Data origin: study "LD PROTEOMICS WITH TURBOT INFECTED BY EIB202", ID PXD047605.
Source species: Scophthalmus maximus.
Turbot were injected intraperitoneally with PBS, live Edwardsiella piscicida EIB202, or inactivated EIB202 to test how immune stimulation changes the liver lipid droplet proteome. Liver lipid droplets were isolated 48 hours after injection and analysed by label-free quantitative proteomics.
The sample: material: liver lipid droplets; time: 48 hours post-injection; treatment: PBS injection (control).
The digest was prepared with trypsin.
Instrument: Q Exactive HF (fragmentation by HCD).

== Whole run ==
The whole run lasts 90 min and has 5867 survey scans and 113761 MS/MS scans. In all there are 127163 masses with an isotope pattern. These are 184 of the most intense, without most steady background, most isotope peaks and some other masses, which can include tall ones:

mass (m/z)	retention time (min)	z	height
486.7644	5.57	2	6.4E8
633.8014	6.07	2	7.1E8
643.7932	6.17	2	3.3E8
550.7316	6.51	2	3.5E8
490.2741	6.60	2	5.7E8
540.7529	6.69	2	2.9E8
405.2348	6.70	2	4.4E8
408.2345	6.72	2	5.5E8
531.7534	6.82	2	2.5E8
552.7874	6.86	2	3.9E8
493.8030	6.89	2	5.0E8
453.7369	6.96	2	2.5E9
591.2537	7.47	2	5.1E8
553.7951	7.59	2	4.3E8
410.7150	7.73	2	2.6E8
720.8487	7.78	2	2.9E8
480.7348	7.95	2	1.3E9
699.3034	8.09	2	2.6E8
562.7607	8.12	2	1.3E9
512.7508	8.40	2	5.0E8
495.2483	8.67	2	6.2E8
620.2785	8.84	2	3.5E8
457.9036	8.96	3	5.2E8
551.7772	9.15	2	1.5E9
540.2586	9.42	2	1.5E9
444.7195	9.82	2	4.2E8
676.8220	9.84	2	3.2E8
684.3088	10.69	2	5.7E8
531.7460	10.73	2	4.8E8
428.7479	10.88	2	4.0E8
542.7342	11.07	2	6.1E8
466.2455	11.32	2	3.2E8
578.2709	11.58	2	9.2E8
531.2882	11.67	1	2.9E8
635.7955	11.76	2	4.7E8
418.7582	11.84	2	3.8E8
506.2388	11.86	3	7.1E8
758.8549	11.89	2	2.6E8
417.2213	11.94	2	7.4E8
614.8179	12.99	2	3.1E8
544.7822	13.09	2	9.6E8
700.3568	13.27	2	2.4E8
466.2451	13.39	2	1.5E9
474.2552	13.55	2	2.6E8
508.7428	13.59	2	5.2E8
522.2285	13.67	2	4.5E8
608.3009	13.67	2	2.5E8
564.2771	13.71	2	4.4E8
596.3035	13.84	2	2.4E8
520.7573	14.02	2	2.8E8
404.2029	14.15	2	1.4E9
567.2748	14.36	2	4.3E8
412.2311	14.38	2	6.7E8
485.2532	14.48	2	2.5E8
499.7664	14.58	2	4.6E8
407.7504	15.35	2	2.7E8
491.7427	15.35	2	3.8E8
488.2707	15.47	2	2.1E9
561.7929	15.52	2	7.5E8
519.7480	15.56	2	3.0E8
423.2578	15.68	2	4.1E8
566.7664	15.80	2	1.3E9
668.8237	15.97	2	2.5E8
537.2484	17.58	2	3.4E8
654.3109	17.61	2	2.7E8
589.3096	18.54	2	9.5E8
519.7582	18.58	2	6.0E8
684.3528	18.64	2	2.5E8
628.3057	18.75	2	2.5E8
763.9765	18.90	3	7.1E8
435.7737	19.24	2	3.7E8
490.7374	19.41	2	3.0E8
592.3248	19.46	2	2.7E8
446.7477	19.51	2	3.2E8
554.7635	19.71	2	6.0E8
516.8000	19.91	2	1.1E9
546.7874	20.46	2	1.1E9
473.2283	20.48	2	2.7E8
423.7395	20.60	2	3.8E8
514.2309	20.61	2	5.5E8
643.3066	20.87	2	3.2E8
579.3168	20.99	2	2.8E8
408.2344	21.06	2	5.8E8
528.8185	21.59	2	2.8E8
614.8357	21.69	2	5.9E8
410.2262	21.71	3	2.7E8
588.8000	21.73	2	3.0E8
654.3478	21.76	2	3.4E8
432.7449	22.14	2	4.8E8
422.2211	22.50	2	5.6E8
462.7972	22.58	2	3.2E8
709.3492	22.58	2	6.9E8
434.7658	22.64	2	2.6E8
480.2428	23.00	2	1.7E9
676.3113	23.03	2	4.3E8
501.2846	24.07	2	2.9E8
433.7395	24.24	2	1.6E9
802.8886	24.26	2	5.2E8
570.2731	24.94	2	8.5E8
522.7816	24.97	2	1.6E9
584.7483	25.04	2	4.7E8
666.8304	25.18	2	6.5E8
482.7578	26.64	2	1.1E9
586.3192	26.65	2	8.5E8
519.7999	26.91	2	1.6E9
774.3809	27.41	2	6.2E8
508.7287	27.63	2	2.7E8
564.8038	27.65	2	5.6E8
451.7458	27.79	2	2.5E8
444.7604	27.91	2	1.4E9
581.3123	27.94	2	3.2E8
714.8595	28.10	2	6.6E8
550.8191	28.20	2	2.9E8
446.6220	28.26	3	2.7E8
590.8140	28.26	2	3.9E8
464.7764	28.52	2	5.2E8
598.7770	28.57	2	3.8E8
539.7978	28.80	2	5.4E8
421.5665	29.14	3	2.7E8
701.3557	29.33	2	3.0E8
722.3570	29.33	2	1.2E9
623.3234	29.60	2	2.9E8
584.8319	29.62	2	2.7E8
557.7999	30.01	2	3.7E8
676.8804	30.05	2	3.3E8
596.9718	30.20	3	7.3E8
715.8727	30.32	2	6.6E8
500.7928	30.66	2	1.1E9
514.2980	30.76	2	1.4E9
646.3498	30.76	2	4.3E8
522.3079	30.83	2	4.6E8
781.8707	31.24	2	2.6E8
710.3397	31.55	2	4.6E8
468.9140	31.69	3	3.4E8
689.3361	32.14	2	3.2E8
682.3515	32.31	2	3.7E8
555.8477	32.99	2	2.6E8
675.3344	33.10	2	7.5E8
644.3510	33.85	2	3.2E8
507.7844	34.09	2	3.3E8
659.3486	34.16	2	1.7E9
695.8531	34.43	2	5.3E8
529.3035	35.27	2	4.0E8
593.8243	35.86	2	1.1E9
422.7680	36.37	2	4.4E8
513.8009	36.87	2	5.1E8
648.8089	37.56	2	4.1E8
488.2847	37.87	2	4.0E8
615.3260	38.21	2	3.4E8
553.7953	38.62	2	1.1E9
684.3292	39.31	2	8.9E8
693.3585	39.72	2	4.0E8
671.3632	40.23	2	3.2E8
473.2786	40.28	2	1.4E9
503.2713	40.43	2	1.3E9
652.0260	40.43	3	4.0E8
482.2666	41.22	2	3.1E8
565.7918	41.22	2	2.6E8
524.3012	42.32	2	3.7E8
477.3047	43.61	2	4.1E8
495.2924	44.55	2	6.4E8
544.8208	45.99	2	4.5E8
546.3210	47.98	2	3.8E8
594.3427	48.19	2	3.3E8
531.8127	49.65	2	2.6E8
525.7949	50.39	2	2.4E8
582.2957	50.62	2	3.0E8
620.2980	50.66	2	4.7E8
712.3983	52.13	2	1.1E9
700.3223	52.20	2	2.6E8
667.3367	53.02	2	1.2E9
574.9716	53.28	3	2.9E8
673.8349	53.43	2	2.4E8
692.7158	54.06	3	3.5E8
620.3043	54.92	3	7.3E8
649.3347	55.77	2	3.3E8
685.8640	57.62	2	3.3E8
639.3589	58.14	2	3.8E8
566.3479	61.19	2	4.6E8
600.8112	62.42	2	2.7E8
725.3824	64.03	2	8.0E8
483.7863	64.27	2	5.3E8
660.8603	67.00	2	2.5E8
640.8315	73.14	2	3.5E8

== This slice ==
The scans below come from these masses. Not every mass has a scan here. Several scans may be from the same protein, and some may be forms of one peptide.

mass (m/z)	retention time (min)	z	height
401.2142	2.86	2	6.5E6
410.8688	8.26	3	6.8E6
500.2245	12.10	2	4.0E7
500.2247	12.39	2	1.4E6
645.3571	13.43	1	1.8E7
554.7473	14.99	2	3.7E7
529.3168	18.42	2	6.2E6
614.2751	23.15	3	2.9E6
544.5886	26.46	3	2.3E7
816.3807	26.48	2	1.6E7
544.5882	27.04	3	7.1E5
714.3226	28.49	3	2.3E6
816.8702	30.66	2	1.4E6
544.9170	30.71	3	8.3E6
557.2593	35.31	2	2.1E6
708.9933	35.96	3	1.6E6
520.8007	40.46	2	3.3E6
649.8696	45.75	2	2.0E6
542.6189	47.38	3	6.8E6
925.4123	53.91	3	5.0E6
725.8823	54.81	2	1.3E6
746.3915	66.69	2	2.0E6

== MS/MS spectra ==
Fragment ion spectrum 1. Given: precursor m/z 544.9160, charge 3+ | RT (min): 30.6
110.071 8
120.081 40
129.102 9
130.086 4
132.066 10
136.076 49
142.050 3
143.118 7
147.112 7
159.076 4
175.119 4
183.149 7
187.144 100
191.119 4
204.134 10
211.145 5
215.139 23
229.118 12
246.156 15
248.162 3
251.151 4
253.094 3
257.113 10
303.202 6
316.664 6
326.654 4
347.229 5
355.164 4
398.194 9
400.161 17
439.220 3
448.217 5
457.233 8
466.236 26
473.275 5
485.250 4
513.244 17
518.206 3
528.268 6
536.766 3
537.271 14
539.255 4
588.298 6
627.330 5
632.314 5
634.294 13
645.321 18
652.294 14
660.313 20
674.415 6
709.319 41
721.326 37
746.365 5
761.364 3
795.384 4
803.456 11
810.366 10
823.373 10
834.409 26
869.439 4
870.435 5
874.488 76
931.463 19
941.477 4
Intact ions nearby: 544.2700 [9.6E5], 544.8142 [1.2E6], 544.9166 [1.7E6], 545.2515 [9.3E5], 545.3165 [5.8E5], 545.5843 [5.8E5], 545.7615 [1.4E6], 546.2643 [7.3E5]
Proposed sequence: FDHIFYTGN(deam)SM(ox)VGK (99%)
From: Aldehyde dehydrogenase family 3 member A2 (F2P81_009120, A0A6A4STS7)
Identified fragments: 136.08: imm Y, 709.32: y7, 120.08: imm F, 660.31: b5, 645.32: y7-64, 513.24: b4, 400.16: b3, 652.29: y6, 537.27: y5, 634.29: y6-18, 204.13: y2, 823.37: b6, 810.37: y8, 129.10: y1-18, 110.07: imm H, 147.11: y1, 303.20: y3, 588.30: y6-64, 746.37: y8-64, 632.31: a5, 326.65: y6^2, 485.25: a4, 355.16: y7^2, 130.09: y1-17, 795.38: a6

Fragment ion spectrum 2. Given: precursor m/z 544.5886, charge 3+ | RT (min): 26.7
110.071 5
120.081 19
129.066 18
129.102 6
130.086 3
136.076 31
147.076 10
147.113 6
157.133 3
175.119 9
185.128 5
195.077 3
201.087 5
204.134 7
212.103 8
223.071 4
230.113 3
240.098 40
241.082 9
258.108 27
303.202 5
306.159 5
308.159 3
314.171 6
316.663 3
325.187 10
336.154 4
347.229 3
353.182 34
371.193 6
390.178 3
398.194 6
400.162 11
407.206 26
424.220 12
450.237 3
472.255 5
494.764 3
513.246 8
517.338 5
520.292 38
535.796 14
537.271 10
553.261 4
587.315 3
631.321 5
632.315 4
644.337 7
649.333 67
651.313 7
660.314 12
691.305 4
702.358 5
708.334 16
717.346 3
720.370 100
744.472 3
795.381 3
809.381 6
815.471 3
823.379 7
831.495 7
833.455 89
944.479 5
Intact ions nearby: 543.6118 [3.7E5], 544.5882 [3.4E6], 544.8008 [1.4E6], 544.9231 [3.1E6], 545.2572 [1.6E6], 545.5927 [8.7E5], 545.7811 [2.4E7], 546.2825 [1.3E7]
Compared with scan 1, the neutral mass is about 0.98 Da lighter. Shared peaks include scan 1's b3, b4, b5, b6, y1, y2, y3 and y5. Moved by the same mass: scan 1's y6 to 651.31, y7 to 708.33, y8 to 809.38.
Proposed sequence: FDHIFYTGNSM(ox)VGK (99%)
From: Aldehyde dehydrogenase family 3 member A2 (F2P81_009120, A0A6A4STS7)
Identified fragments: 136.08: imm Y, 120.08: imm F, 708.33: y7, 660.31: b5, 400.16: b3, 537.27: y5, 513.25: b4, 651.31: y6, 644.34: y7-64, 204.13: y2, 823.38: b6, 147.11: y1, 809.38: y8, 129.10: y1-18, 303.20: y3, 110.07: imm H, 632.32: a5, 691.31: y7-17, 587.32: y6-64, 450.24: y4, 130.09: y1-17, 795.38: a6

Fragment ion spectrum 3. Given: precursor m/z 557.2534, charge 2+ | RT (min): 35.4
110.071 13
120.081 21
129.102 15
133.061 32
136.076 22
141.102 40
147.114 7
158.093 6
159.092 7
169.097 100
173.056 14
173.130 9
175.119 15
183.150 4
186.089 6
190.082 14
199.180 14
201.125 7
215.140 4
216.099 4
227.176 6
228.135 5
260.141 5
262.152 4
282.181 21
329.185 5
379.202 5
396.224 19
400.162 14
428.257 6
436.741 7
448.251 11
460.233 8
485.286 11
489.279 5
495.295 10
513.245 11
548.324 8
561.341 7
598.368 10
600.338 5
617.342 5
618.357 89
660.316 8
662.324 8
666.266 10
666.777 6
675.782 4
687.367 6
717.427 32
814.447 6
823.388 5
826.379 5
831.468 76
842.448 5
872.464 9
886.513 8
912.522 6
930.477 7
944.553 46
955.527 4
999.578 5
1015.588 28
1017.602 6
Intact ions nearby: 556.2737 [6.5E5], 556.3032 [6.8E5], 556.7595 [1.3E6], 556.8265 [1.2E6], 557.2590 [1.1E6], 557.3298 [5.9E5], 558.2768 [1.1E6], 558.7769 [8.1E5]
Compared with scan 2, this peptide measures about 518.25 Da lighter. The peaks in common include that scan's b3, b4, b5 and b6. Moved by the same mass: scan 2's y6 to 133.06 (y1 here), y7 to 190.08 (y2 here).
Proposed sequence: FDHIFYTGN (90%)
From: Aldehyde dehydrogenase family 3 member A2 (F2P81_009120, A0A6A4STS7)
Identified fragments: 133.06: y1, 136.08: imm Y, 120.08: imm F, 400.16: b3, 173.06: y2-17, 190.08: y2, 110.07: imm H, 513.25: b4, 660.32: b5, 823.39: b6

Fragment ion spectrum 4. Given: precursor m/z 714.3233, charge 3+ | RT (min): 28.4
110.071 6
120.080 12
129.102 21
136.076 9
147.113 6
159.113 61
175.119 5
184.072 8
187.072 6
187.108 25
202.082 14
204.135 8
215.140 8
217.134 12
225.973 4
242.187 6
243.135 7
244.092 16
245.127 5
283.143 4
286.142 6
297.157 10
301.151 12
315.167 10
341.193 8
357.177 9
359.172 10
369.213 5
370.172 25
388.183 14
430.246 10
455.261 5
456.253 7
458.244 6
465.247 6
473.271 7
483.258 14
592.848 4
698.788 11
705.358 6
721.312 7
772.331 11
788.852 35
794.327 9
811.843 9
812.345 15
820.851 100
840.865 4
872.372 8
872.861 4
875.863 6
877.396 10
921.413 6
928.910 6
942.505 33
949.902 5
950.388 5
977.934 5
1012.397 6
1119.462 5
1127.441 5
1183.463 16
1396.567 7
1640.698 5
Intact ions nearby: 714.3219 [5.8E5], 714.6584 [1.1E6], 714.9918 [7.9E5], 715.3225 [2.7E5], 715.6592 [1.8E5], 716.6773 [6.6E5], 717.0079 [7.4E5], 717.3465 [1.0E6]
Proposed sequence: SVNSLPFGGVGNSGM(ox)GC(cam)YHGK (99%)
From: Aldehyde dehydrogenase family 3 member A2 (F2P81_009120, A0A6A4STS7)
Identified fragments: 820.85: y16^2, 159.11: a2, 788.85: y16-64^2, 187.11: b2, 370.17: b4-18, 129.10: y1-18, 1183.46: y11, 812.35: y16-17^2, 388.18: b4, 202.08: NS internal, 483.26: b5-18, 120.08: imm F, 217.13: PF-28 internal, 301.15: b3, 698.79: y14^2, 772.33: y15^2, 297.16: NSL-18 internal, 359.17: PFGG internal, 877.40: y17^2, 315.17: NSL internal, 811.84: y16-18^2, 136.08: imm Y, 204.14: y2, 184.07: NS-18 internal, 341.19: y3, 1396.57: y14, 721.31: y6, 1012.40: y9, 110.07: imm H, 147.11: y1, 1119.46: y11-64, 977.93: y19^2, 245.13: PF internal, 1640.70: y16, 283.14: b3-18

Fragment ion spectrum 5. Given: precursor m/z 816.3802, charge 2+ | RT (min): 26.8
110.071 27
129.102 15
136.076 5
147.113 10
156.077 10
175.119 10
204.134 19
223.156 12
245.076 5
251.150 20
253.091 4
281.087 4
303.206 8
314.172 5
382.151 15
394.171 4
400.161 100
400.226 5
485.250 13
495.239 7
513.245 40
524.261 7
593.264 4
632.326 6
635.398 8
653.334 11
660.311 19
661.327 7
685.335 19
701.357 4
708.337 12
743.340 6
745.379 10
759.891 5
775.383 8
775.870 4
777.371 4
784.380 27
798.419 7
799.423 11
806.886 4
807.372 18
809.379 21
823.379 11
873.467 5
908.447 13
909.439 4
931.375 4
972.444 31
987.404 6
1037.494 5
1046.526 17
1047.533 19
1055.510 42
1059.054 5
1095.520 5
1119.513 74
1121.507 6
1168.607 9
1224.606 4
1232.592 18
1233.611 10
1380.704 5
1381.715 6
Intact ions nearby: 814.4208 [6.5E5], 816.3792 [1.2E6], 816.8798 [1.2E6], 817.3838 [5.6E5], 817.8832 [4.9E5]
Same neutral mass as scan 2, at another charge and at about the same time. Recurring here: that scan's b4, b5, b6, y1, y2, y3, y7 and y8.
Proposed sequence: FDHIFYTGNSM(ox)VGK (99%)
From: Aldehyde dehydrogenase family 3 member A2 (F2P81_009120, A0A6A4STS7)
Identified fragments: 400.16: b3, 1119.51: y10, 1055.51: y10-64, 513.25: b4, 972.44: y9, 110.07: imm H, 784.38: p-64^2, 809.38: y8, 251.15: HI internal, 660.31: b5, 685.34: y12^2, 204.13: y2, 807.37: p-18^2, 1232.59: y11, 129.10: y1-18, 382.15: b3-18, 908.45: y9-64, 485.25: a4, 223.16: HI-28 internal, 708.34: y7, 653.33: y12-64^2, 823.38: b6, 147.11: y1, 745.38: y8-64, 1168.61: y11-64, 303.21: y3, 495.24: b4-18, 743.34: b13^2, 136.08: imm Y, 253.09: DH internal

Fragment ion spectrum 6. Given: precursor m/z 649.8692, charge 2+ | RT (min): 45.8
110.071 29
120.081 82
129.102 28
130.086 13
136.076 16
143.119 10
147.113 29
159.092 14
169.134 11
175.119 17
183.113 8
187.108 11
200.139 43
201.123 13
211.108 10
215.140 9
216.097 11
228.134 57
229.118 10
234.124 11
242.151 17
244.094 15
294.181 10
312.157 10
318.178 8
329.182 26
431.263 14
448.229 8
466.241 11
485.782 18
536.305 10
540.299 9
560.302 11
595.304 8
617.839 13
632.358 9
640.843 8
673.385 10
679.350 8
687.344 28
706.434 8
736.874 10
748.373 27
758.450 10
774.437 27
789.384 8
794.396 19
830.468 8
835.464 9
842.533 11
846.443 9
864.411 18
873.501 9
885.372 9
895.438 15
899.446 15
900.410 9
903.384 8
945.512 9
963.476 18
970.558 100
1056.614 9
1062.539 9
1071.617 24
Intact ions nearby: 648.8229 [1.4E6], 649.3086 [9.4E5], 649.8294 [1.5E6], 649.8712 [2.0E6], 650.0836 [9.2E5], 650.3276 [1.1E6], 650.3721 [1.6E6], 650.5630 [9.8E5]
Proposed sequence: unidentified

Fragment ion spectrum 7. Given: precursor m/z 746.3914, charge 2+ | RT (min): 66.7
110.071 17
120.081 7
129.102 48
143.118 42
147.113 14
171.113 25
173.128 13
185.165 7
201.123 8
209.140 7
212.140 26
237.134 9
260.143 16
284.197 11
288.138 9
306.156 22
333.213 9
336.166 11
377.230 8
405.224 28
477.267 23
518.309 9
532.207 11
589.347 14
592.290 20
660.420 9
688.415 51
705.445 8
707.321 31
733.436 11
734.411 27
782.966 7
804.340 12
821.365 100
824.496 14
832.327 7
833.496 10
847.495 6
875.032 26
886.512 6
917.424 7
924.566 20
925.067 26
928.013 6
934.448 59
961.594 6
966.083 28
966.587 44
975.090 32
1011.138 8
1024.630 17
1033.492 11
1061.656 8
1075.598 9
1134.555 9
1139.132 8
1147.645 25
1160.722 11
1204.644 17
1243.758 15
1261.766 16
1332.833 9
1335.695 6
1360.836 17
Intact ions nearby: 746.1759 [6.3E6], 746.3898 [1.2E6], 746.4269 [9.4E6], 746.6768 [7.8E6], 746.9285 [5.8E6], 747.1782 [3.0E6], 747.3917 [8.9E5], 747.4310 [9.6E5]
Proposed sequence: (cam)-VMEDLLPVYIDK (40%) / something unlisted (60%)
From: Aldehyde dehydrogenase family 3 member A2 (F2P81_009120, A0A6A4STS7), if the peptide is right
Identified fragments: 129.10: a1, 734.41: y6, 1204.64: y10, 260.14: a2, 147.11: y1, 532.21: b4, 288.14: b2, 1075.60: y9, 1335.70: y11, 847.50: y7

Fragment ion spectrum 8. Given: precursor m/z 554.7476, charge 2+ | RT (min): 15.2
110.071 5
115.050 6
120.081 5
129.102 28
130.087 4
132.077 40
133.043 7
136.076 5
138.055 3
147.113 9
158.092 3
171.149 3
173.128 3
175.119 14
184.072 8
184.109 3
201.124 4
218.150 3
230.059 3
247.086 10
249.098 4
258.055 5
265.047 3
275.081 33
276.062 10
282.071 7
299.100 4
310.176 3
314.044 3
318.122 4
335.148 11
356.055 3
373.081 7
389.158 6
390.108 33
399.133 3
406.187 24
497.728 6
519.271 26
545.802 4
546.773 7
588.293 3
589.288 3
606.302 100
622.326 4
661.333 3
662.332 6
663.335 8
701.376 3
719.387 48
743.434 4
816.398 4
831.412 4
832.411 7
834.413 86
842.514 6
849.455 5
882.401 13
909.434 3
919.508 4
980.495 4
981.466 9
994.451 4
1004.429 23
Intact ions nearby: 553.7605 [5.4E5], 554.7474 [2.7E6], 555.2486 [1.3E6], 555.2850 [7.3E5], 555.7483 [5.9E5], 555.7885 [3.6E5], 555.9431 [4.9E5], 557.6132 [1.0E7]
Proposed sequence: NC(cam)DISLAC(cam)R (99%)
From: Aldehyde dehydrogenase family 3 member A2 (F2P81_009120, A0A6A4STS7)
Identified fragments: 606.30: y5, 834.41: y7, 719.39: y6, 390.11: b3, 275.08: b2, 519.27: y4, 406.19: y3, 175.12: y1, 335.15: y2, 247.09: a2, 276.06: C(cam)D internal, 133.04: imm C(cam), 373.08: b3-17, 389.16: y3-17, 497.73: y8^2, 258.06: b2-17, 816.40: y7-18, 201.12: IS internal, 318.12: y2-17, 994.45: y8, 158.09: y1-17, 173.13: IS-28 internal, 588.29: y5-18, 701.38: y6-18

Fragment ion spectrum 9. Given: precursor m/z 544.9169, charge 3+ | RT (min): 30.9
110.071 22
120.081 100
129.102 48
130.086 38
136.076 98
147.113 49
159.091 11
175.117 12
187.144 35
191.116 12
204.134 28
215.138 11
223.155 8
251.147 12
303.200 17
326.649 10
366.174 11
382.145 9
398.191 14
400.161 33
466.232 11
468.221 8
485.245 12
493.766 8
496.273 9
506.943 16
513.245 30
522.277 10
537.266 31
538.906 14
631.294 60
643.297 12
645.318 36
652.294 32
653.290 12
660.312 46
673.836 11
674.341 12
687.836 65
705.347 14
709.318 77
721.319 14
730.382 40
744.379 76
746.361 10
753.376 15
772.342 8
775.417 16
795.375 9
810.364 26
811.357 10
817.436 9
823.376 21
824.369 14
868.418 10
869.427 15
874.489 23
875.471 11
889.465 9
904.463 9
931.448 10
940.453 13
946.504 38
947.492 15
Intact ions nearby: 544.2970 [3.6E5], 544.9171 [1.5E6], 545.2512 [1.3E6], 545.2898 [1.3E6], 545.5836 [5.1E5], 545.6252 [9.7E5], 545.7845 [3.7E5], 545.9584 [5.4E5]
Same precursor as scan 1 and at about the same time. The peaks in common include that scan's y1, y2, y3, y5, y6, y6^2, y7 and y8.
Proposed sequence: FDHIFYTGN(deam)SM(ox)VGK (99%)
From: Aldehyde dehydrogenase family 3 member A2 (F2P81_009120, A0A6A4STS7)
Identified fragments: 120.08: imm F, 136.08: imm Y, 709.32: y7, 147.11: y1, 129.10: y1-18, 660.31: b5, 130.09: y1-17, 645.32: y7-64, 400.16: b3, 652.29: y6, 537.27: y5, 513.25: b4, 204.13: y2, 810.36: y8, 110.07: imm H, 823.38: b6, 303.20: y3, 538.91: p-18^3, 251.15: HI internal, 366.17: DHI internal, 746.36: y8-64, 326.65: y6^2, 223.16: HI-28 internal

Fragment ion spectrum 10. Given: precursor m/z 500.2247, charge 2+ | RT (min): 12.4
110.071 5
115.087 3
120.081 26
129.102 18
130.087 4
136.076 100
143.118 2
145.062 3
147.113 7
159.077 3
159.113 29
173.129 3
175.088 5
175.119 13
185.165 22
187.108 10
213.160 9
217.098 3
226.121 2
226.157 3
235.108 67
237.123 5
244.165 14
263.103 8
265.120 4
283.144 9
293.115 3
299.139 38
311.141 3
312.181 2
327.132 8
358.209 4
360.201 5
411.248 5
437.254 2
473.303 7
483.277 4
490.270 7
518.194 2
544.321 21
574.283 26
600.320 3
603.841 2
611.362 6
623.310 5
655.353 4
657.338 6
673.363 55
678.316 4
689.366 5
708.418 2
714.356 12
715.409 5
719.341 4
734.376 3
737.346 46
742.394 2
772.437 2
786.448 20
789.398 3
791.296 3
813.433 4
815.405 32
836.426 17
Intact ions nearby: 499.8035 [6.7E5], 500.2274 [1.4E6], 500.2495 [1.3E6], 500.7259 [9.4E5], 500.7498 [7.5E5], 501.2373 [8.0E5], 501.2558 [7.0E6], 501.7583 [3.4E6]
Proposed sequence: DFYTDNPK (99%)
From: Aldehyde dehydrogenase family 3 member A2 (F2P81_009120, A0A6A4STS7)
Identified fragments: 136.08: imm Y, 235.11: a2, 737.35: y6, 574.28: y5, 120.08: imm F, 129.10: y1-18, 244.17: y2, 283.14: FY-28 internal, 263.10: b2, 147.11: y1, 237.12: y4^2, 719.34: y6-18, 358.21: y3, 130.09: y1-17, 265.12: YT internal, 311.14: FY internal, 226.16: y2-18
Further peaks fit a co-eluting peptide: YYEALANR, charge 2, m/z 500.25; its peaks: 175.12: y1, 327.13: b2, 360.20: y3, 544.32: y5, 673.36: y6, 836.43: y7

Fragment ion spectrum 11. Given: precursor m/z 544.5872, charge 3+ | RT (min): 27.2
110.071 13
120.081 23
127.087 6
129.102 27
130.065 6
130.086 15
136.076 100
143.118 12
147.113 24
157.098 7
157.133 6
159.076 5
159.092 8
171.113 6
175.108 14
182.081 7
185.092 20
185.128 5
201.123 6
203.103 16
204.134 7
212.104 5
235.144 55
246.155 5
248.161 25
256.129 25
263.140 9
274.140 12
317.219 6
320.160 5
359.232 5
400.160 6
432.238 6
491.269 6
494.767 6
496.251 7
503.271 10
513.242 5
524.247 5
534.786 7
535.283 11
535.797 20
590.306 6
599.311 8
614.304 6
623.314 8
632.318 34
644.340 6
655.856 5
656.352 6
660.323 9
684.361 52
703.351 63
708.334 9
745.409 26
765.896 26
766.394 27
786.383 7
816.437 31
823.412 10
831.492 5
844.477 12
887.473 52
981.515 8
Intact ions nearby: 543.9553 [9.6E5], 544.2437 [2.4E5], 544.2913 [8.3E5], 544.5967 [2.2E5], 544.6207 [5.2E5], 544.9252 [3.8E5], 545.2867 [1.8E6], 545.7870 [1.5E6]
Same precursor as scan 2 and at about the same time. The peaks in common include scan 2's b3, b4, b5, y1, y2 and y7.
Proposed sequence: FDHIFYTGNSM(ox)VGK (90%)
From: Aldehyde dehydrogenase family 3 member A2 (F2P81_009120, A0A6A4STS7)
Identified fragments: 136.08: imm Y, 632.32: a5, 129.10: y1-18, 147.11: y1, 120.08: imm F, 130.09: y1-17, 110.07: imm H, 708.33: y7, 660.32: b5, 204.13: y2, 644.34: y7-64, 400.16: b3, 513.24: b4
Further peaks fit a co-eluting peptide: VYGIESHVLSPAETK, charge 3, m/z 543.95; its peaks: 248.16: y2, 263.14: b2, 320.16: b3, 745.41: y7, 786.38: b7, 844.48: y8

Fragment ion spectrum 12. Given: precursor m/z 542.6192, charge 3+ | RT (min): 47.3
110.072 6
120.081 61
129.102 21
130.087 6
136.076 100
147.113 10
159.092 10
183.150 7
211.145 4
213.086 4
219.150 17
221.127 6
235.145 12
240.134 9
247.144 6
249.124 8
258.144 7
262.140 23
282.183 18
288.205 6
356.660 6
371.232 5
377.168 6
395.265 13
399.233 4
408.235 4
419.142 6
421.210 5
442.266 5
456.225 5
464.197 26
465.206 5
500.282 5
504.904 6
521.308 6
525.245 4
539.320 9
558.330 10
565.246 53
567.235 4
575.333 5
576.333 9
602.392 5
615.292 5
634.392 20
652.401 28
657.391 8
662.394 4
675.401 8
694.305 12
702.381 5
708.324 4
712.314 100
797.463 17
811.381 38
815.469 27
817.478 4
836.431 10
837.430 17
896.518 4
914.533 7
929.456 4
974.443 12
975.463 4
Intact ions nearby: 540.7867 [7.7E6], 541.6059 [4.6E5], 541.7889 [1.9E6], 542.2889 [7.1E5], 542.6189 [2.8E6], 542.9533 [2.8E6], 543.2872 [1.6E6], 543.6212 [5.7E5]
Proposed sequence: EKPLALYVFTSDDK (99%)
From: Aldehyde dehydrogenase family 3 member A2 (F2P81_009120, A0A6A4STS7)
Identified fragments: 712.31: y6, 136.08: imm Y, 120.08: imm F, 565.25: y5, 811.38: y7, 652.40: b6, 815.47: b7, 464.20: y4, 262.14: y2, 129.10: y1-18, 634.39: b6-18, 282.18: PLA internal, 219.15: VF-28 internal, 797.46: b7-18, 395.27: PLAL internal, 694.31: y6-18, 974.44: y8, 558.33: PLALY internal, 147.11: y1, 539.32: b5, 240.13: b2-18, 249.12: FT internal, 657.39: PLALYV internal, 914.53: b8, 183.15: PL-28 internal, 258.14: b2, 377.17: y3, 221.13: FT-28 internal, 356.66: y6^2, 247.14: VF internal, 521.31: b5-18, 130.09: y1-17, 419.14: TSDD internal, 211.15: PL internal, 408.24: b7^2, 399.23: b7-18^2, 896.52: b8-18

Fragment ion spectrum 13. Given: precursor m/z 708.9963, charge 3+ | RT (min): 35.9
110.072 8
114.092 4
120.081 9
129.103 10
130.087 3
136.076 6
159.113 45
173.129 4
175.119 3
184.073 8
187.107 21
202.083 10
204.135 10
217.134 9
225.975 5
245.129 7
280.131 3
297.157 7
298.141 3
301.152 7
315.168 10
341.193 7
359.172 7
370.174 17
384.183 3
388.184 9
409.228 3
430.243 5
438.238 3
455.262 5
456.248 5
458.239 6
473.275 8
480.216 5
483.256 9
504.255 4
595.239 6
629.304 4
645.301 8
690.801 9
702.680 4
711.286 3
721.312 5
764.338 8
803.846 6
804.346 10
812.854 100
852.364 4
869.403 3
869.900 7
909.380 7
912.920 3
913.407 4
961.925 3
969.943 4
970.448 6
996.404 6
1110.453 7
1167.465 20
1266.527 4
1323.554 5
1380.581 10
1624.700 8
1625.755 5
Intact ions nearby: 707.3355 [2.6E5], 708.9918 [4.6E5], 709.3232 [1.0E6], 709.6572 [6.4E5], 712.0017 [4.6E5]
Against scan 4, this peptide measures about 15.98 Da lighter. The peaks in common include scan 4's b2, b3, b4, y2, y3 and y6. Shifted by that mass, divided by the ion's charge: scan 4's y9 to 996.40, y11 to 1167.47, y14 to 1380.58, y14^2 to 690.80, y15^2 to 764.34.
Proposed sequence: SVNSLPFGGVGNSGMGC(cam)YHGK (90%)
From: Aldehyde dehydrogenase family 3 member A2 (F2P81_009120, A0A6A4STS7)
Identified fragments: 812.85: y16^2, 159.11: a2, 187.11: b2, 1167.47: y11, 370.17: b4-18, 1380.58: y14, 315.17: NSL internal, 129.10: y1-18, 804.35: y16-17^2, 202.08: NS internal, 204.14: y2, 217.13: PF-28 internal, 388.18: b4, 690.80: y14^2, 120.08: imm F, 483.26: b5-18, 764.34: y15^2, 110.07: imm H, 1624.70: y16, 184.07: NS-18 internal, 245.13: PF internal, 359.17: PFGG internal, 341.19: y3, 301.15: b3, 869.90: y17^2 M+1, 909.38: y8, 297.16: NSL-18 internal, 1110.45: y10, 136.08: imm Y, 996.40: y9, 970.45: y19^2 M+1, 803.85: y16-18^2, 458.24: PFGGV internal, 721.31: y6, 1323.55: y13, 969.94: y19^2, 504.26: y4, 852.36: y7, 1266.53: y12, 869.40: y17^2, 912.92: y18^2, 130.09: y1-17

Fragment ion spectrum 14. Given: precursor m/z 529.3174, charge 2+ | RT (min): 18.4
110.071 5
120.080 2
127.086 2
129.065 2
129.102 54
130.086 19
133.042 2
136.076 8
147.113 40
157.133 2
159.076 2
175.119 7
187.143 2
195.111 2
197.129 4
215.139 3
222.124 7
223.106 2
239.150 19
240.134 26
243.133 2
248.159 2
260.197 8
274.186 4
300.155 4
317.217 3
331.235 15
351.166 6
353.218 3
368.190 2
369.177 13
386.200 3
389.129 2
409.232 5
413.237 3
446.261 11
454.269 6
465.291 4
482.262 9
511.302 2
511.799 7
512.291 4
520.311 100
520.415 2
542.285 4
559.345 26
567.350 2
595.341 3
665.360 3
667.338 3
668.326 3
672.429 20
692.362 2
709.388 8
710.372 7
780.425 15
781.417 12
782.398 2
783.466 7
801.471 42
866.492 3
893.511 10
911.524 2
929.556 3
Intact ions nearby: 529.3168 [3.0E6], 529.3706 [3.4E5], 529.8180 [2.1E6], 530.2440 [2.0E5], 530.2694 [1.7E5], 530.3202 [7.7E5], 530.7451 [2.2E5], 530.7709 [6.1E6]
Proposed sequence: QKEILDAIK (99%)
From: Aldehyde dehydrogenase family 3 member A2 (F2P81_009120, A0A6A4STS7)
Identified fragments: 520.31: p-18^2, 129.10: y1-18, 801.47: y7, 147.11: y1, 559.35: y5, 240.13: b2-17, 672.43: y6, 239.15: b2-18, 130.09: y1-17, 780.43: b7-18, 331.24: y3, 369.18: b3-17, 446.26: y4, 893.51: b8-18, 482.26: b4-17, 260.20: y2, 709.39: b6-18, 710.37: b6-17, 783.47: y7-18, 300.16: LDA internal, 465.29: y8^2, 595.34: b5-17, 386.20: b3, 215.14: EI-28 internal, 413.24: ILDA internal, 368.19: b3-18, 243.13: EI internal, 911.52: b8

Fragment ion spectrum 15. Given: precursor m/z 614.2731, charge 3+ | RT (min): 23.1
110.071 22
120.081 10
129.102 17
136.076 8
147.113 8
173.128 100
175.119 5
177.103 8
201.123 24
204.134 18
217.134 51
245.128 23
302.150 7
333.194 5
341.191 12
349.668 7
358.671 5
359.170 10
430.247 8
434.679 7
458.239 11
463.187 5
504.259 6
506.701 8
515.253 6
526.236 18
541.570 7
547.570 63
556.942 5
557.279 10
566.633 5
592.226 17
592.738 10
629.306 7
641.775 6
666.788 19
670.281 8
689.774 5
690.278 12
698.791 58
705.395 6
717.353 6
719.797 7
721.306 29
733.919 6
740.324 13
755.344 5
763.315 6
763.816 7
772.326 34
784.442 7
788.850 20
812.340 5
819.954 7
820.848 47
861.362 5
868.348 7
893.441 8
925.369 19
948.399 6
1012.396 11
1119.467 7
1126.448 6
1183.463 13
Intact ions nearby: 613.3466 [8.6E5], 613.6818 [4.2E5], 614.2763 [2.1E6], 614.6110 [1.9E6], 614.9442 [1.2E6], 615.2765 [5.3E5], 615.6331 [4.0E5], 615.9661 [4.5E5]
Compared with scan 4, this peptide measures about 300.15 Da lighter. Shared peaks include scan 4's y2, y3, y6, y9, y11, y14^2, y15^2 and y16^2.
Proposed sequence: SLPFGGVGNSGM(ox)GC(cam)YHGK (99%)
From: Aldehyde dehydrogenase family 3 member A2 (F2P81_009120, A0A6A4STS7)
Identified fragments: 173.13: a2, 547.57: y16^3, 698.79: y14^2, 217.13: PF-28 internal, 820.85: y16^2, 772.33: y15^2, 721.31: y6, 201.12: b2, 245.13: PF internal, 110.07: imm H, 788.85: y16-64^2, 666.79: y14-64^2, 925.37: y8, 204.13: y2, 129.10: y1-18, 592.23: y11^2, 1183.46: y11, 740.32: y15-64^2, 341.19: y3, 690.28: y14-17^2, 1012.40: y9, 458.24: PFGGV internal, 120.08: imm F, 359.17: PFGG internal, 670.28: y13^2, 136.08: imm Y, 506.70: y9^2, 147.11: y1, 868.35: y7, 302.15: PFG internal, 434.68: y7^2, 1119.47: y11-64, 763.82: y15-17^2, 763.32: y15-18^2, 504.26: y4, 948.40: y9-64, 1126.45: y10, 641.78: y12^2, 812.34: y16-17^2, 861.36: y8-64, 463.19: y8^2, 689.77: y14-18^2

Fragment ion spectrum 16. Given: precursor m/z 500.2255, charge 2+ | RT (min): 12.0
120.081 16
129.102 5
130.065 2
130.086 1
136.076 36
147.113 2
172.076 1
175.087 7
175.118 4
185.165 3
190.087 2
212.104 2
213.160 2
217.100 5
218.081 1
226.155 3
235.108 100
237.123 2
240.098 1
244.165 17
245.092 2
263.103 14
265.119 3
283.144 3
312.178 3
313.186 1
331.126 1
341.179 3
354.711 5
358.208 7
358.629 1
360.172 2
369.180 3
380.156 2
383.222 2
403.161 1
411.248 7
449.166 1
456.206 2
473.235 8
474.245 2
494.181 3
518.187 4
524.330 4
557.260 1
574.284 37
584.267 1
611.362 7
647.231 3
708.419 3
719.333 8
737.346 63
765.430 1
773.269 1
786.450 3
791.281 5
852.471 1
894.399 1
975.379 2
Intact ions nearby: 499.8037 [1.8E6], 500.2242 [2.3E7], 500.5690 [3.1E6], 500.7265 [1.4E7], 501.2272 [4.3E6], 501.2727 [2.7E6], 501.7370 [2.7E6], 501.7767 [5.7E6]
Same precursor as scan 10 and at about the same time. Recurring here: that scan's b2, y1, y2, y3, y4^2, y5 and y6.
Proposed sequence: DFYTDNPK (99%)
From: Aldehyde dehydrogenase family 3 member A2 (F2P81_009120, A0A6A4STS7)
Identified fragments: 235.11: a2, 737.35: y6, 574.28: y5, 136.08: imm Y, 244.17: y2, 120.08: imm F, 263.10: b2, 473.24: y4, 719.33: y6-18, 358.21: y3, 129.10: y1-18, 369.18: y6^2, 226.16: y2-18, 265.12: YT internal, 341.18: y3-17, 147.11: y1, 237.12: y4^2, 245.09: b2-18, 212.10: NP internal, 456.21: y4-17, 360.17: y6-18^2, 130.09: y1-17, 557.26: y5-17, 331.13: TDN internal

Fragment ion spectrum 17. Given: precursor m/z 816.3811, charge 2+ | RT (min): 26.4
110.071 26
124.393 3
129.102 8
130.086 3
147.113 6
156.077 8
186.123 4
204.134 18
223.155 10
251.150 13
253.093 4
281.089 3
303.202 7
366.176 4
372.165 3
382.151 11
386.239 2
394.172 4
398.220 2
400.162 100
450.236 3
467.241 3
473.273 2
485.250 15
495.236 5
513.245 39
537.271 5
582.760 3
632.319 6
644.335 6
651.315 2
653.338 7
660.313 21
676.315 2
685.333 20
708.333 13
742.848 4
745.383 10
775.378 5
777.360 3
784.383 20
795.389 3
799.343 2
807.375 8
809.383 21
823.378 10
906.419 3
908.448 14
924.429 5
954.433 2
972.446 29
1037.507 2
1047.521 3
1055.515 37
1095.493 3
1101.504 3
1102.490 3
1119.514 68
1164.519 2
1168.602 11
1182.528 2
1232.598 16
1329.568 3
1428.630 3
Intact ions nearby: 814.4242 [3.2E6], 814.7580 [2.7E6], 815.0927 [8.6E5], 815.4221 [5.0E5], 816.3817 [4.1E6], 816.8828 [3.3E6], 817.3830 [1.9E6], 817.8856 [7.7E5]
The same precursor as scan 5 and at about the same time. The peaks in common include that scan's y2, y3, y7, y8, y9, y10, y11 and y12^2.
Proposed sequence: FDHIFYTGNSM(ox)VGK (99%)
From: Aldehyde dehydrogenase family 3 member A2 (F2P81_009120, A0A6A4STS7)
Identified fragments: 400.16: b3, 1119.51: y10, 513.25: b4, 1055.52: y10-64, 972.45: y9, 110.07: imm H, 660.31: b5, 809.38: y8, 685.33: y12^2, 784.38: p-64^2, 204.13: y2, 1232.60: y11, 485.25: a4, 908.45: y9-64, 251.15: HI internal, 708.33: y7, 382.15: b3-18, 1168.60: y11-64, 223.16: HI-28 internal, 745.38: y8-64, 823.38: b6, 807.38: p-18^2, 129.10: y1-18, 653.34: y12-64^2, 303.20: y3, 632.32: a5, 644.34: y7-64, 147.11: y1, 495.24: b4-18, 924.43: b7, 537.27: y5, 742.85: y13^2, 186.12: y2-18, 253.09: DH internal, 366.18: DHI internal, 1428.63: b12, 372.17: a3, 450.24: y4, 582.76: b10-18^2, 906.42: b7-18, 1102.49: y10-17, 1101.50: y10-18, 1329.57: b11, 130.09: y1-17, 1095.49: b9, 651.32: y6, 1182.53: b10, 1164.52: b10-18, 473.27: y5-64, 386.24: y4-64, 398.22: HIF internal, 954.43: y9-18

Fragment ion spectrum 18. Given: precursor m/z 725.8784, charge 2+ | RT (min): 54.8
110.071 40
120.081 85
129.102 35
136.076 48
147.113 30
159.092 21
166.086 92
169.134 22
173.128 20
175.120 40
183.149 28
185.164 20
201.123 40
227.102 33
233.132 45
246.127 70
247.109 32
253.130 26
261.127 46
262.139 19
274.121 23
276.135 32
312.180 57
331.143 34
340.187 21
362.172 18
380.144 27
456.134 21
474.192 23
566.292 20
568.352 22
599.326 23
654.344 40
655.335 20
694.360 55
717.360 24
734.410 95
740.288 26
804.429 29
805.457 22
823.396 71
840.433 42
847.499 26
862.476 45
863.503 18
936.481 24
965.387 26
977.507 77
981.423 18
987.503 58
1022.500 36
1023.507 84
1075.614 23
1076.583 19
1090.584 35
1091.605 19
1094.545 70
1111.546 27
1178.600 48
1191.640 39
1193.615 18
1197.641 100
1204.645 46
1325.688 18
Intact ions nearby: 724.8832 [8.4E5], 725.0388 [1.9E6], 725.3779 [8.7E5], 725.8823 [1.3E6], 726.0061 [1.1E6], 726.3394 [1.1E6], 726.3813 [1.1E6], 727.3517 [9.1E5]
Proposed sequence: VM(ox)EDLLPVYIDK (90%)
From: Aldehyde dehydrogenase family 3 member A2 (F2P81_009120, A0A6A4STS7)
Identified fragments: 734.41: y6, 136.08: imm Y, 1204.65: y10, 129.10: y1-18, 247.11: b2, 147.11: y1, 847.50: y7, 717.36: b6, 1075.61: y9, 262.14: y2

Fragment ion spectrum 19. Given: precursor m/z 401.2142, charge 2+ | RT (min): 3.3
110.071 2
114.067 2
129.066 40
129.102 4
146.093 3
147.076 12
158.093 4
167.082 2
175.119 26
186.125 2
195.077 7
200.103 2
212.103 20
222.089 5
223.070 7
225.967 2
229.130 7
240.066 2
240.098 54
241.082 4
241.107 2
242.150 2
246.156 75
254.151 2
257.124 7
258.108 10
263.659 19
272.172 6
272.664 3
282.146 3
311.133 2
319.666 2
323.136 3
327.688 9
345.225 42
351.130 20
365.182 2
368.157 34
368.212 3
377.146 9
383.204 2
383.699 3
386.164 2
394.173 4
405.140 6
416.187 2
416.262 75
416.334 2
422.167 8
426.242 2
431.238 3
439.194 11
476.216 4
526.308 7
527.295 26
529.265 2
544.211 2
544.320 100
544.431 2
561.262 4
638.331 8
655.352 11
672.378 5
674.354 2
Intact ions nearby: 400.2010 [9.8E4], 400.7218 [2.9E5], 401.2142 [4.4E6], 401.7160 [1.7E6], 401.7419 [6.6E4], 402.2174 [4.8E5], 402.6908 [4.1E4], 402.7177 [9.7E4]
Proposed sequence: EQQAVAR (95%)
From: Aldehyde dehydrogenase family 3 member A2 (F2P81_009120, A0A6A4STS7)
Identified fragments: 544.32: y5, 246.16: y2, 416.26: y4, 240.10: b2-18, 345.23: y3, 368.16: b3-18, 527.30: y5-17, 175.12: y1, 439.19: b4-18, 655.35: y6-17, 258.11: b2, 257.12: QQ internal, 229.13: y2-17, 672.38: y6, 241.08: b2-17, 158.09: y1-17, 272.66: y5^2, 200.10: QA internal, 242.15: AVA internal, 386.16: b3

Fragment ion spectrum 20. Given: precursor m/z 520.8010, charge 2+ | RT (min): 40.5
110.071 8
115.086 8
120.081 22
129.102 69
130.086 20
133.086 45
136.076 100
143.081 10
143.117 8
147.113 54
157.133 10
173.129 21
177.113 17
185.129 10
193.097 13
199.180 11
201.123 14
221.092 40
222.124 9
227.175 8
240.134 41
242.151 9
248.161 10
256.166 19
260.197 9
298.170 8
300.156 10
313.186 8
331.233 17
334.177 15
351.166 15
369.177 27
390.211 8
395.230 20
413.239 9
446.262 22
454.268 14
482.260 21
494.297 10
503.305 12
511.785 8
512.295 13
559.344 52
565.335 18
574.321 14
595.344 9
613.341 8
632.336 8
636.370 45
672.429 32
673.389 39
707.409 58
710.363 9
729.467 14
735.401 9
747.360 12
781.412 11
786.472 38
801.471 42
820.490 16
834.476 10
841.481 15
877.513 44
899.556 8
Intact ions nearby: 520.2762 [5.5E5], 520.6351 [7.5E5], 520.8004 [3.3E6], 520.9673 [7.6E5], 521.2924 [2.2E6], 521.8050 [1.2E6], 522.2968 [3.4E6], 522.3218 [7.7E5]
Relative to scan 14, this peptide measures about 17.03 Da lighter. The peaks in common include that scan's y1, y2, y3, y4, y5, y6 and y7. Moved by the same mass: that scan's b3 to 369.18.
Proposed sequence: (pyro)-QKEILDAIK (99%)
From: Aldehyde dehydrogenase family 3 member A2 (F2P81_009120, A0A6A4STS7)
Identified fragments: 129.10: y1-18, 147.11: y1, 559.34: y5, 801.47: y7, 240.13: b2, 672.43: y6, 369.18: b3, 446.26: y4, 482.26: b4, 130.09: y1-17, 331.23: y3, 351.17: b3-18, 454.27: a4, 781.41: b7, 300.16: LDA internal, 413.24: ILDA internal, 595.34: b5, 260.20: y2, 222.12: b2-18
Further peaks fit a co-eluting peptide: AAILVELANK, charge 2, m/z 521.32; its peaks: 143.08: b2, 256.17: b3, 574.32: y5, 673.39: y6, 786.47: y7, 899.56: y8

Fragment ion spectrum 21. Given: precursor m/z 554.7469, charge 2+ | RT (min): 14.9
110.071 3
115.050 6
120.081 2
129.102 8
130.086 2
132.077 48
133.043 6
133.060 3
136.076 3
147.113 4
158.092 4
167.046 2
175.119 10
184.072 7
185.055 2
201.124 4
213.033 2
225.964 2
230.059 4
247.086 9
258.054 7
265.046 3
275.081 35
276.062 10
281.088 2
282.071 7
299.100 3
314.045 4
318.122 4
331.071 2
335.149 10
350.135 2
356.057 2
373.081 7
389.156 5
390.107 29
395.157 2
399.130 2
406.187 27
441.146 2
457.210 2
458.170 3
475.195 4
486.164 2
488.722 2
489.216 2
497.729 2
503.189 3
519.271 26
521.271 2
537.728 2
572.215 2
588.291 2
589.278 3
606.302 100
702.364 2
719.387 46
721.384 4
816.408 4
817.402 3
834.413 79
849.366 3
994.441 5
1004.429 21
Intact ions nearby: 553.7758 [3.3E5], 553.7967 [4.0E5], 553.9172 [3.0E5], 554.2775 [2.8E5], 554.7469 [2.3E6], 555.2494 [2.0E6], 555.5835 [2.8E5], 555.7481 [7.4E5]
Same precursor as scan 8 and at about the same time. Shared peaks include scan 8's y2, y3, y4, y5, y6, y7, y8 and y8^2.
Proposed sequence: NC(cam)DISLAC(cam)R (99%)
From: Aldehyde dehydrogenase family 3 member A2 (F2P81_009120, A0A6A4STS7)
Identified fragments: 606.30: y5, 834.41: y7, 719.39: y6, 275.08: b2, 390.11: b3, 406.19: y3, 519.27: y4, 335.15: y2, 175.12: y1, 247.09: a2, 258.05: b2-17, 373.08: b3-17, 133.04: imm C(cam), 389.16: y3-17, 994.44: y8, 158.09: y1-17, 318.12: y2-17, 816.41: y7-18, 475.20: a4, 201.12: IS internal, 503.19: b4, 589.28: y5-17, 497.73: y8^2, 488.72: y8-18^2, 486.16: b4-17, 702.36: y6-17, 588.29: y5-18, 489.22: y8-17^2, 572.22: b5-18

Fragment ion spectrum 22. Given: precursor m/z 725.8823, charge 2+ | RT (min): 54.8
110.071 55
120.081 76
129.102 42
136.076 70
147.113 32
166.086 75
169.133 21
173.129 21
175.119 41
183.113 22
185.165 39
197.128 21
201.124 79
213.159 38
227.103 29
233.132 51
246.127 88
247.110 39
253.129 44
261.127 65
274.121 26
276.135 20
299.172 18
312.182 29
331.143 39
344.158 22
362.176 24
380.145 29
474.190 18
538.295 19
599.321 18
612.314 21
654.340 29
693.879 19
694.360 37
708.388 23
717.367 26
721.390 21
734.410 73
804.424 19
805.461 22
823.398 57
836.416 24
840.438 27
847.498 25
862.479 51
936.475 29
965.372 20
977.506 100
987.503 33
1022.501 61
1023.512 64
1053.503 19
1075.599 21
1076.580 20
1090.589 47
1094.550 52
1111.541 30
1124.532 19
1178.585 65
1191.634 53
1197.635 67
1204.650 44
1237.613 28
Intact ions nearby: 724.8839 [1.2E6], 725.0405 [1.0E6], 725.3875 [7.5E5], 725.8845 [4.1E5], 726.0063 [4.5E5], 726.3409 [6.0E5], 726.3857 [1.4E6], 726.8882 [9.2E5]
The same precursor as scan 18 and at about the same time. Shared peaks include scan 18's b2, y1, y6, y7, y9 and y10.
Proposed sequence: VM(ox)EDLLPVYIDK (90%)
From: Aldehyde dehydrogenase family 3 member A2 (F2P81_009120, A0A6A4STS7)
Identified fragments: 734.41: y6, 136.08: imm Y, 1204.65: y10, 129.10: y1-18, 247.11: b2, 147.11: y1, 717.37: p-17^2, 847.50: y7, 183.11: b2-64, 1075.60: y9, 693.88: p-64^2, 538.30: y4
Further peaks fit a co-eluting peptide: C(cam)IGVWDLC(cam)VTTK, charge 2, m/z 726.35; its peaks: 274.12: b2, 331.14: b3, 721.39: y6, 836.42: y7, 1022.50: y8, 1178.59: y10

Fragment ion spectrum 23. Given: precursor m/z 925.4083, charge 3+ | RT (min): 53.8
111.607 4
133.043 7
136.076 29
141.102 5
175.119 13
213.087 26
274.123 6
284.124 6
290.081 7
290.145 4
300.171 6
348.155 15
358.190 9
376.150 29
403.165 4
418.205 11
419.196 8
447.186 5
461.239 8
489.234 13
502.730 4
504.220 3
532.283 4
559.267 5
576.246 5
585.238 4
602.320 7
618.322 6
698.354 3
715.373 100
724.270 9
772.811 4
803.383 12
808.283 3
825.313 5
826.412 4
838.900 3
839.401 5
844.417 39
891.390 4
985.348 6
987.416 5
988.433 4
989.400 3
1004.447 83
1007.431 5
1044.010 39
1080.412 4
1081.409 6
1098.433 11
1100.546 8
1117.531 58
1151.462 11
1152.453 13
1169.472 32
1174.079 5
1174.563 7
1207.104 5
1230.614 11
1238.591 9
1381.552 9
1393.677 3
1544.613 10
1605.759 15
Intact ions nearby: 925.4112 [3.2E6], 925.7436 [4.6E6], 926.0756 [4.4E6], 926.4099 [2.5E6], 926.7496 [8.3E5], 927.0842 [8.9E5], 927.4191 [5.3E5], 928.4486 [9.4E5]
Proposed sequence: YTNC(cam)GQTC(cam)IAPDYILC(cam)EPSIQDR (99%)
From: Aldehyde dehydrogenase family 3 member A2 (F2P81_009120, A0A6A4STS7)
Identified fragments: 715.37: y6, 1004.45: y8, 1117.53: y9, 844.42: y7, 1169.47: b10, 136.08: imm Y, 376.15: PDY internal, 213.09: PD internal, 1605.76: y13, 175.12: y1, 489.23: PDYI internal, 1152.45: b10-17, 803.38: y13^2, 1230.61: y10, 1098.43: b9, 1151.46: b10-18, 418.21: y3, 1544.61: b13, 358.19: y6^2, 1381.55: b12, 724.27: b6, 290.08: C(cam)E internal, 602.32: PDYIL internal, 133.04: imm C(cam), 985.35: b8, 274.12: C(cam)I internal, 1081.41: b9-17, 618.32: y5, 284.12: APD internal, 559.27: y9^2, 825.31: b7, 839.40: y14^2 M+1, 987.42: y8-17, 447.19: APDY internal, 290.15: y2, 403.17: LC(cam)E internal, 826.41: y7-18, 502.73: y8^2, 1393.68: y11, 838.90: y14^2

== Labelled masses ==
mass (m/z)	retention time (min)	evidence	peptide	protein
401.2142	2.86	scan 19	EQQAVAR	Aldehyde dehydrogenase family 3 member A2 (A0A6A4STS7)
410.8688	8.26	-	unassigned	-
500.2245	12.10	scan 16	DFYTDNPK	Aldehyde dehydrogenase family 3 member A2 (A0A6A4STS7)
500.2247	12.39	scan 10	DFYTDNPK	Aldehyde dehydrogenase family 3 member A2 (A0A6A4STS7)
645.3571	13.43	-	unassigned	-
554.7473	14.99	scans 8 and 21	NC(cam)DISLAC(cam)R	Aldehyde dehydrogenase family 3 member A2 (A0A6A4STS7)
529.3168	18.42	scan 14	QKEILDAIK	Aldehyde dehydrogenase family 3 member A2 (A0A6A4STS7)
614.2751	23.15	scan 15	SLPFGGVGNSGM(ox)GC(cam)YHGK	Aldehyde dehydrogenase family 3 member A2 (A0A6A4STS7)
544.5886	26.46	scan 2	FDHIFYTGNSM(ox)VGK	Aldehyde dehydrogenase family 3 member A2 (A0A6A4STS7)
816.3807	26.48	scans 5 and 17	FDHIFYTGNSM(ox)VGK	Aldehyde dehydrogenase family 3 member A2 (A0A6A4STS7)
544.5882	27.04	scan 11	FDHIFYTGNSM(ox)VGK	Aldehyde dehydrogenase family 3 member A2 (A0A6A4STS7)
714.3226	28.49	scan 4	SVNSLPFGGVGNSGM(ox)GC(cam)YHGK	Aldehyde dehydrogenase family 3 member A2 (A0A6A4STS7)
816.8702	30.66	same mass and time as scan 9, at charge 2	FDHIFYTGN(deam)SM(ox)VGK	Aldehyde dehydrogenase family 3 member A2 (A0A6A4STS7)
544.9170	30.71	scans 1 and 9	FDHIFYTGN(deam)SM(ox)VGK	Aldehyde dehydrogenase family 3 member A2 (A0A6A4STS7)
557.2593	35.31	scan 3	FDHIFYTGN	Aldehyde dehydrogenase family 3 member A2 (A0A6A4STS7)
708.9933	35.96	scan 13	SVNSLPFGGVGNSGMGC(cam)YHGK	Aldehyde dehydrogenase family 3 member A2 (A0A6A4STS7)
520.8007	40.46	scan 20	(pyro)-QKEILDAIK	Aldehyde dehydrogenase family 3 member A2 (A0A6A4STS7)
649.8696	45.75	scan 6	unassigned	-
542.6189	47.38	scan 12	EKPLALYVFTSDDK	Aldehyde dehydrogenase family 3 member A2 (A0A6A4STS7)
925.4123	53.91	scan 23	YTNC(cam)GQTC(cam)IAPDYILC(cam)EPSIQDR	Aldehyde dehydrogenase family 3 member A2 (A0A6A4STS7)
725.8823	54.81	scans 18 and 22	VM(ox)EDLLPVYIDK	Aldehyde dehydrogenase family 3 member A2 (A0A6A4STS7)
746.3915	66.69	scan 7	(cam)-VMEDLLPVYIDK (only a guess)	Aldehyde dehydrogenase family 3 member A2 (A0A6A4STS7), if the peptide is right

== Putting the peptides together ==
- Scans 1, 2, 3, 4, 5, 8, 9, 10, 11, 12, 13, 14, 15, 16, 17, 18, 19, 20, 21, 22 and 23: 11 peptides of Aldehyde dehydrogenase family 3 member A2 (F2P81_009120, A0A6A4STS7). These scans cover residues 4-10, 41-49, 149-160, 181-194, 222-230, 237-259, 270-277, 359-372 and 396-416 of its 797 residues. Scan 7 may belong here too.